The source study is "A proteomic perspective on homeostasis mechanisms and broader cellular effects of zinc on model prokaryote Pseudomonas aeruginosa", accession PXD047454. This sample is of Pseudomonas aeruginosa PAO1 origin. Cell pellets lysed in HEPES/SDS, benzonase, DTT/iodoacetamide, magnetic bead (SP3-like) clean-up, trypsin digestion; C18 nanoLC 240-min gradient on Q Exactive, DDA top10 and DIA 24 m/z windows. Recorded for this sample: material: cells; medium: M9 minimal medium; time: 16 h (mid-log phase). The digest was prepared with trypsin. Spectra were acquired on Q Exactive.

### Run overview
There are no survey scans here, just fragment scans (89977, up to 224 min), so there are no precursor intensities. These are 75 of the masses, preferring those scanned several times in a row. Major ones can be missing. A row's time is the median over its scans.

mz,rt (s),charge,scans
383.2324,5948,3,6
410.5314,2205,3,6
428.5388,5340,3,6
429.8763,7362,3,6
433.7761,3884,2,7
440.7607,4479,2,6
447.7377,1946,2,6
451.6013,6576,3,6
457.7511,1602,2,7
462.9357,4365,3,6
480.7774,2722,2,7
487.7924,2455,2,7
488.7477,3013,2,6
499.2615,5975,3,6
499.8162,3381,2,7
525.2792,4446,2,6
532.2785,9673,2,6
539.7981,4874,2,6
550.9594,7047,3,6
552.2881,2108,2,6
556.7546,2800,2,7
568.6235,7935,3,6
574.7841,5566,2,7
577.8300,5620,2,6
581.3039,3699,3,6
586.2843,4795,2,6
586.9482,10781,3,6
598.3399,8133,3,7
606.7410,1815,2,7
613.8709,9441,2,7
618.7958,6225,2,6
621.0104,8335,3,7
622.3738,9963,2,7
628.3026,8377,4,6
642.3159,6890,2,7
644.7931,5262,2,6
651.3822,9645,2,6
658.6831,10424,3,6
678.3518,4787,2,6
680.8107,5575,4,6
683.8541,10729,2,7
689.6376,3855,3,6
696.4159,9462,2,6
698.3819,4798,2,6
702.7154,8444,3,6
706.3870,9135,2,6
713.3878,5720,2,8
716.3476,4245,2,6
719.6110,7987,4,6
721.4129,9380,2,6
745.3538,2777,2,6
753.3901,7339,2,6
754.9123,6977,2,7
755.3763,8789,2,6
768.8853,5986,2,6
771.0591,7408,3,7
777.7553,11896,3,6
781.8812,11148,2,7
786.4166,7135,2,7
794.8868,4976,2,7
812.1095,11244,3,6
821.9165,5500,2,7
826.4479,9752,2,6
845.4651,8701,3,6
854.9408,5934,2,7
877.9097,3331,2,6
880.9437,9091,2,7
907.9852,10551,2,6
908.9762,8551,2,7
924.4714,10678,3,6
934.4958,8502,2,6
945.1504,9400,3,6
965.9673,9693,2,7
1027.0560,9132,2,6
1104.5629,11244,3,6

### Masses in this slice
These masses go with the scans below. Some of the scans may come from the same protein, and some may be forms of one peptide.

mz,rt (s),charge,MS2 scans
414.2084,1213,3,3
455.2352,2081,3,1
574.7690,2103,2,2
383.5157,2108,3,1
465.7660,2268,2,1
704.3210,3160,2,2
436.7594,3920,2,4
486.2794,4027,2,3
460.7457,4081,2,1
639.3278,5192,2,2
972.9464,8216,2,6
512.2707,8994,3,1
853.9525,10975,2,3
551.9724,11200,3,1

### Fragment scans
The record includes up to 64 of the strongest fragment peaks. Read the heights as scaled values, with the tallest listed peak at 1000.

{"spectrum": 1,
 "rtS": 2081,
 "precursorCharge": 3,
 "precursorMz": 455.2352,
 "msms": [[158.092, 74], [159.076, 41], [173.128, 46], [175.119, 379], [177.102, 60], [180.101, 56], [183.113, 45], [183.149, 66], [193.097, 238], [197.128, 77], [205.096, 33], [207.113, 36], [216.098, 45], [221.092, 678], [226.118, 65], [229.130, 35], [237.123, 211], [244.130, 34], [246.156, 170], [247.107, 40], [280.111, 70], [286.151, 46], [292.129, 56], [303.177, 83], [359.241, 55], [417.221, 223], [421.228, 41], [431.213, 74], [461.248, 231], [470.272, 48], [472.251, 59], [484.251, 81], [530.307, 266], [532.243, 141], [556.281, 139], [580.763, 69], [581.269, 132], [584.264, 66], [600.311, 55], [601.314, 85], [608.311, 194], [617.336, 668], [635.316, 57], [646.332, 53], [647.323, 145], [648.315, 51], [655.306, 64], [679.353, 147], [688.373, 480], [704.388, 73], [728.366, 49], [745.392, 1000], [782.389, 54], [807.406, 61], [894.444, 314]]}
Labelled peaks: none
Suggested sequence: unknown
Some peaks fit a peptide that may have been co-isolated: INDKSQAFNTAR (3+, m/z 455.57): y1 175.12, y2 246.16, y4 461.25, y5 608.31, y6 679.35, y7 807.41, y8 894.44

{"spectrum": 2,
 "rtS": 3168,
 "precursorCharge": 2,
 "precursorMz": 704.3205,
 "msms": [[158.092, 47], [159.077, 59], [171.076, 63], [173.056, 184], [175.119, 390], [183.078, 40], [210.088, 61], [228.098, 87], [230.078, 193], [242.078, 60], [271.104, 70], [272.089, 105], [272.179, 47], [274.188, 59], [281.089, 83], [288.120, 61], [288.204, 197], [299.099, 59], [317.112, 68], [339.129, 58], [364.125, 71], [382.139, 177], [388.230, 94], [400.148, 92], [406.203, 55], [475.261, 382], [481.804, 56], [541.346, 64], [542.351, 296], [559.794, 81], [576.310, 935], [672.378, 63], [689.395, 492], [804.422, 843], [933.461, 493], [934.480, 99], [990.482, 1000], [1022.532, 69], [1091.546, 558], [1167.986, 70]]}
Labelled peaks:
y1	175.12
y2	274.19
y3	388.23
y4	475.26
y5	576.31
y6	689.40
y7	804.42
y8	933.46
y9	990.48
y10	1091.55
b2	173.06
b3	230.08
b4	317.11
y1-NH3	158.09
y6-NH3	672.38
b4-H2O	299.10
b5-H2O	400.15
TG internal	159.08
TGE internal	288.12
Suggested sequence: GDGSTGEDITSNVR
Confidence in the match: confident

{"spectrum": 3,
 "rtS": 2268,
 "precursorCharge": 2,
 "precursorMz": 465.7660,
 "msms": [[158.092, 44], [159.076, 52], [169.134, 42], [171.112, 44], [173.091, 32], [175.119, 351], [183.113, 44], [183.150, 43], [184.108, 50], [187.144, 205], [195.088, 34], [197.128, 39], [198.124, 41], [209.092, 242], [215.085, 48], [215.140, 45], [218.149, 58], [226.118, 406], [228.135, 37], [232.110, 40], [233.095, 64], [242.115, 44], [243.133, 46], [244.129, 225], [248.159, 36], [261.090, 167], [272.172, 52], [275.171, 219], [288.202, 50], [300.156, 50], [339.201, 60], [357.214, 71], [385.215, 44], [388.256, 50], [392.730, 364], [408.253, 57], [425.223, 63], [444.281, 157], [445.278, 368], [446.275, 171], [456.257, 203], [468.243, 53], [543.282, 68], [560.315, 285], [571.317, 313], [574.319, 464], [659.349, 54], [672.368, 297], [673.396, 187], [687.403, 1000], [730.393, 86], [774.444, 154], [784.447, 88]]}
Labelled peaks:
y2	218.15
y3	275.17
y4	388.26
y5	445.28
y6	574.32
y7	687.40
y8^2	408.25
b2	244.13
b3	357.21
b5	543.28
b2-H2O	226.12
b3-H2O	339.20
b4-H2O	468.24
GL internal	171.11
LE-CO internal	215.14
GLG internal	228.14
LE internal	243.13
LEG internal	300.16
Suggested sequence: DKLEGLGAK
Confidence in the match: confident

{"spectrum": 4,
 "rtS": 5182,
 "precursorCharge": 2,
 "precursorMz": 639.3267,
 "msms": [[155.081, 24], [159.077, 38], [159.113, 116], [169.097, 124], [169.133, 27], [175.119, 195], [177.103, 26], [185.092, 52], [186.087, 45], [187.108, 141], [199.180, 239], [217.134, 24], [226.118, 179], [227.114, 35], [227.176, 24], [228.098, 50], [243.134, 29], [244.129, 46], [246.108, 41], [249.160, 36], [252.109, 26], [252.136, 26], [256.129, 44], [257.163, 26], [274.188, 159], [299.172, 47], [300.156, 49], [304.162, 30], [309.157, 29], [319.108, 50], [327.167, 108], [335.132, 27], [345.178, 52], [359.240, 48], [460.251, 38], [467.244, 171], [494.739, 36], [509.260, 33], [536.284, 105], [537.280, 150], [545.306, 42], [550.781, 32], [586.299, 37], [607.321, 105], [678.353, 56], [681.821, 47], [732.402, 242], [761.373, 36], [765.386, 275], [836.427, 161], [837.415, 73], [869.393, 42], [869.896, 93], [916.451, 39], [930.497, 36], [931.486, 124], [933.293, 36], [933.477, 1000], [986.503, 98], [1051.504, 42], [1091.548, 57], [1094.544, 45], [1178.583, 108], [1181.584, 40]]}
Labelled peaks:
y1	175.12
y2	274.19
y4	460.25
y5	607.32
y6	678.35
y7	765.39
y8	836.43
y9	933.48
y9^2	467.24
y11	1091.55
y12	1178.58
b2	187.11
b3	244.13
b4	345.18
y2-NH3	257.16
y9-NH3	916.45
y10-NH3^2	509.26
y11-H2O^2	537.28
b2-H2O	169.10
b3-H2O	226.12
b4-H2O	327.17
a2	159.11
GT internal	159.08
SGT-H2O internal	228.10
SGT internal	246.11
GTP internal	256.13
Suggested sequence: VSGTPASAFGEVR
Confidence in the match: confident

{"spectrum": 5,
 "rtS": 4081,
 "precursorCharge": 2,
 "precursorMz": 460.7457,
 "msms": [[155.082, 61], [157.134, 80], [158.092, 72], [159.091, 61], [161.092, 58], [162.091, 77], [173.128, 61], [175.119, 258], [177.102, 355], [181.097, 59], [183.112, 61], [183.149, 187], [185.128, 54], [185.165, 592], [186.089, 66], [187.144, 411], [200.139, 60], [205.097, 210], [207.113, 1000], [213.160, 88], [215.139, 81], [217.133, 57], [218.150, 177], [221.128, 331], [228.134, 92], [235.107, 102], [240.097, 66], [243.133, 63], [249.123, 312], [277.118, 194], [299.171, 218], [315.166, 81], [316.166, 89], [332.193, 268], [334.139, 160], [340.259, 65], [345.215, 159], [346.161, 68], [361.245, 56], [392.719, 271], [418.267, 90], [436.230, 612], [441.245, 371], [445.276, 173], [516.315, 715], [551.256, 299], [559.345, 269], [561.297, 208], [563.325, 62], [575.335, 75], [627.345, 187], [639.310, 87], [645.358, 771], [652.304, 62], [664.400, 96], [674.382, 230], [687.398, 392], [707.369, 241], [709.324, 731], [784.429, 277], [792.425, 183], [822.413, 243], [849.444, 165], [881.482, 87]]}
Labelled peaks:
y2	218.15
y3	332.19
y4	445.28
y5	516.32
y6	645.36
y7	792.43
y8	849.44
y2-H2O	200.14
y3-NH3	315.17
y6-H2O	627.35
ALN internal	299.17
GFE internal	334.14
Suggested sequence: AGFEALNAK
Confidence in the match: confident

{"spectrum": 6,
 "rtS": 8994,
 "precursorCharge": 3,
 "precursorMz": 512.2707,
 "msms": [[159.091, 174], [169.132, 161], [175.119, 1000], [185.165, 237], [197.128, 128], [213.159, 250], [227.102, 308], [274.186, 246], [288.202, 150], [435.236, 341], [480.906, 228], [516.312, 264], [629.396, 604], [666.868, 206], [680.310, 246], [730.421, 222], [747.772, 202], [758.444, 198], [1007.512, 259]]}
Labelled peaks:
y1	175.12
y2	274.19
y4	516.31
y5	629.40
y6	758.44
b6	680.31
PE internal	227.10
immonium W	159.09
Suggested sequence: LHGEGWPEILEVR
Confidence in the match: confident

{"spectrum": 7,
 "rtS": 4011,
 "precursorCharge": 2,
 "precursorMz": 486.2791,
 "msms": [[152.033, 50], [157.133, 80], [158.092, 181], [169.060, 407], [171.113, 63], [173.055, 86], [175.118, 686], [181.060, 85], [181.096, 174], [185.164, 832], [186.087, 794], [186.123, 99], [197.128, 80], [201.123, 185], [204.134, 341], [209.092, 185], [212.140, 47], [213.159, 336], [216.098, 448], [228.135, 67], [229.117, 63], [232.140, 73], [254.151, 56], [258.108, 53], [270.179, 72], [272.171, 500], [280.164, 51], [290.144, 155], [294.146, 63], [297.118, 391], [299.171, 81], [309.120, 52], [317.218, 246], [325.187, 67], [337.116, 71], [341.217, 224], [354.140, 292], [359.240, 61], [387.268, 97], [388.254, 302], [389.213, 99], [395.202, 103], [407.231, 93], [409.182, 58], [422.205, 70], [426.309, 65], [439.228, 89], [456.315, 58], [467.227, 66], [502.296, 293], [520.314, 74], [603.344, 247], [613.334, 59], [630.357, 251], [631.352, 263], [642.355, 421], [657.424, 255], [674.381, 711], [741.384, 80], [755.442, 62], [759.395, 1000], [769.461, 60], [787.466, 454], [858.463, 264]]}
Labelled peaks:
y1	175.12
y2	290.14
y3	389.21
y4	502.30
y5	630.36
y6	759.40
y7	858.46
b2	213.16
y1-NH3	158.09
y6-H2O	741.38
a2	185.16
QLV internal	341.22
Suggested sequence: IVEQLVDR
Confidence in the match: confident

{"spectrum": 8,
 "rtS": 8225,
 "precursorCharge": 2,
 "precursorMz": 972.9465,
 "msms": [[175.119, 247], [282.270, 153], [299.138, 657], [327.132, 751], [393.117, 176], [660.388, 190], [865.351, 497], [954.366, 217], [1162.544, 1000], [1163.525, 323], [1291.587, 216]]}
Labelled peaks:
y1	175.12
y10	1162.54
y11	1291.59
b2	327.13
a2	299.14
Suggested sequence: YYVLDEPSIPDAEYDR
Confidence in the match: probable

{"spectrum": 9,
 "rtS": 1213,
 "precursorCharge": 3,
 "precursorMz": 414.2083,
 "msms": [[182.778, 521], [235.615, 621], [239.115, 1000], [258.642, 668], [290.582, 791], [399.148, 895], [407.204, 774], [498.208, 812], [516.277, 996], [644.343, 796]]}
Labelled peaks:
y6	516.28
y6^2	258.64
y8	644.34
b2	239.12
b3	399.15
b4	498.21
Suggested sequence: THC(cam)VVAGPGAGSK
Confidence in the match: probable

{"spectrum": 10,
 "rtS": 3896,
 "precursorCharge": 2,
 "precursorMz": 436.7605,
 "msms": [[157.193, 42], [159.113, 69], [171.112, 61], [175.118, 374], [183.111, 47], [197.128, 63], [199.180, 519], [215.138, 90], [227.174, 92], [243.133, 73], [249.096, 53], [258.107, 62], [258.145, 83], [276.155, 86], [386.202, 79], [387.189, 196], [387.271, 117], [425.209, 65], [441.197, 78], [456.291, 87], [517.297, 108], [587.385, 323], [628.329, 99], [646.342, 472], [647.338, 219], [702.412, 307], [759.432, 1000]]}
Labelled peaks:
y1	175.12
y3	387.27
y5	587.39
y6	702.41
y7	759.43
b2	171.11
b4	387.19
a3	258.15
Suggested sequence: IGDTVVIR
Confidence in the match: probable

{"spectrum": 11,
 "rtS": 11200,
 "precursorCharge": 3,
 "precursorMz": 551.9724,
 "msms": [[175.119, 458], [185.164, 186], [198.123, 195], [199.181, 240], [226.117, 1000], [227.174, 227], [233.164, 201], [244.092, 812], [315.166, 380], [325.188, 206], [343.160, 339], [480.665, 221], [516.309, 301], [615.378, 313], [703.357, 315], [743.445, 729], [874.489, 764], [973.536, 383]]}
Labelled peaks:
y1	175.12
y4	516.31
y5	615.38
y6	743.45
y7	874.49
y8	973.54
b3	244.09
b4	343.16
a4	315.17
PQ-CO internal	198.12
PQ internal	226.12
PQV internal	325.19
Suggested sequence: AGDVIPQVMQVVLER
Confidence in the match: confident

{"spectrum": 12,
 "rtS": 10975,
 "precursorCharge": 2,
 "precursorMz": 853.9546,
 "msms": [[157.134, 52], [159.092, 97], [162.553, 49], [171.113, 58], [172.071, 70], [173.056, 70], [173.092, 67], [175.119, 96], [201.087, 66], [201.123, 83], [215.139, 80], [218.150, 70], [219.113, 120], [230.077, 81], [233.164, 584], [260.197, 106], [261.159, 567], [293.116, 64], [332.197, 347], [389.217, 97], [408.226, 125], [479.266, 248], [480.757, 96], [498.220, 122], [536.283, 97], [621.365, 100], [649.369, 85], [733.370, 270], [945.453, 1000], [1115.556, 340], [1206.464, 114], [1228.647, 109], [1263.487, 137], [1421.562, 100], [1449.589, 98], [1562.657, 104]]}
Labelled peaks:
y2	218.15
y7	733.37
y9	945.45
y11	1115.56
y12	1228.65
b2	261.16
b3	408.23
b4	479.27
b6	649.37
y2-NH3	201.12
a2	233.16
LG internal	171.11
TA internal	173.09
FA internal	219.11
IFA internal	332.20
FALG internal	389.22
PDVGE internal	498.22
Suggested sequence: FIFALGIPDVGEETAK
Confidence in the match: confident

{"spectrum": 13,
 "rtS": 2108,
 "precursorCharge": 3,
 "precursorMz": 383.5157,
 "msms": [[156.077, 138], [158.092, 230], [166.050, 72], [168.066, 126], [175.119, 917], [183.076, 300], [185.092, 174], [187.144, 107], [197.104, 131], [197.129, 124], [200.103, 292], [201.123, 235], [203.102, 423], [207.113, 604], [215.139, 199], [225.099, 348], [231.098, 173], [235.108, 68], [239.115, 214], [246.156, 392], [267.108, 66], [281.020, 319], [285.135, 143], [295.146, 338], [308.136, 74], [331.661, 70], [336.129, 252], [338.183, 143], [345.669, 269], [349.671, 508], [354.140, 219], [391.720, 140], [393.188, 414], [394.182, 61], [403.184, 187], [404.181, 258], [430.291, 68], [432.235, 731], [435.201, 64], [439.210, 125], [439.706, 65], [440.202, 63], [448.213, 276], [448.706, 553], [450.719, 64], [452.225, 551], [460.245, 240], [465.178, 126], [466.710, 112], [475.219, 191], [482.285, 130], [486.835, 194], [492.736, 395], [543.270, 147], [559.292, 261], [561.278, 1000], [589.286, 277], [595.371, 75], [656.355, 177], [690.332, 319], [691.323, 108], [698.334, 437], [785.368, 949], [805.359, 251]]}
Labelled peaks:
y1	175.12
y2	338.18
y3	452.23
y4	589.29
y4^2	295.15
y5	690.33
y5^2	345.67
y6	805.36
y6^2	403.18
b2	231.10
y1-NH3	158.09
y3-NH3	435.20
y6-H2O^2	394.18
y7-H2O^2	450.72
a2	203.10
DTH-H2O internal	336.13
DTH internal	354.14
Suggested sequence: TELDTHNYR
Confidence in the match: confident
Further peaks fit a co-eluting peptide: YAQSHEWAR (3+, m/z 383.18): b2 235.11, y2 246.16, y3 432.24, y4 561.28, y5 698.33, y6 785.37

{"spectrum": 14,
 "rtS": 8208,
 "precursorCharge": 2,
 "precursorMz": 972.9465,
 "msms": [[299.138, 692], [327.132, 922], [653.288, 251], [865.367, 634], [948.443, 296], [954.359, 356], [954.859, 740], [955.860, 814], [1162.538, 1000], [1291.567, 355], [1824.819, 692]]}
The same precursor as scan 8 and at about the same time. Shared peaks include scan 8's b2, y10 and y11.
Labelled peaks:
y5	653.29
y7	865.37
y10	1162.54
y11	1291.57
b2	327.13
a2	299.14
Suggested sequence: YYVLDEPSIPDAEYDR
Confidence in the match: probable

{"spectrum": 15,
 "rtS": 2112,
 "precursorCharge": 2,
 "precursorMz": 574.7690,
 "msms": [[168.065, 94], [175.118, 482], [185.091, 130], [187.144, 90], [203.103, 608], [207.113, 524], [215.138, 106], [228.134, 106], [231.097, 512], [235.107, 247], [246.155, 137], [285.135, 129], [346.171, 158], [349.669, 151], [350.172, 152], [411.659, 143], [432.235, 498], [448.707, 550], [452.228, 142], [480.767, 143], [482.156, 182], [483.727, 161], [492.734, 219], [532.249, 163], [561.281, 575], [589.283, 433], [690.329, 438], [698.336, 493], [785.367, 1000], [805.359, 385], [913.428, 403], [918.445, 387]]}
Same neutral mass as scan 13, at another charge and at about the same time. Recurring here: scan 13's b2, y1, y3, y4, y5 and y6.
Labelled peaks:
y1	175.12
y3	452.23
y4	589.28
y5	690.33
y6	805.36
y7	918.45
b2	231.10
a2	203.10
Suggested sequence: TELDTHNYR
Confidence in the match: confident
Further peaks fit a co-eluting peptide: YAQSHEWAR (2+, m/z 574.27): b2 235.11, y2 246.16, y3 432.24, y4 561.28, y5 698.34, y6 785.37, y7 913.43

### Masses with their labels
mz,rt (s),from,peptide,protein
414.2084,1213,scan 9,THC(cam)VVAGPGAGSK,ligA
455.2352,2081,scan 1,unassigned,-
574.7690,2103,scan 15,TELDTHNYR,ligA
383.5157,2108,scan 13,TELDTHNYR,ligA
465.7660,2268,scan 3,DKLEGLGAK,ligA
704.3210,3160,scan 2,GDGSTGEDITSNVR,ligA
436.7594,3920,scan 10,IGDTVVIR,ligA
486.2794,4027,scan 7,IVEQLVDR,ligA
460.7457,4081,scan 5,AGFEALNAK,ligA
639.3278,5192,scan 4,VSGTPASAFGEVR,ligA
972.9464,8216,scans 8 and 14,YYVLDEPSIPDAEYDR,ligA
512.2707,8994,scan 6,LHGEGWPEILEVR,ligA
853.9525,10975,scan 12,FIFALGIPDVGEETAK,ligA
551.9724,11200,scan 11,AGDVIPQVMQVVLER,ligA

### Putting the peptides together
- Scans 2, 3, 4, 5, 6, 7, 8, 9, 10, 11, 12, 13, 14 and 15: 12 peptides of DNA ligase (ligA, Q9I3I4). These scans cover residues 16-40, 65-77, 150-163, 172-184, 192-200, 383-390, 392-406, 482-489, 535-550, 737-745 and 754-766 of its 794 residues.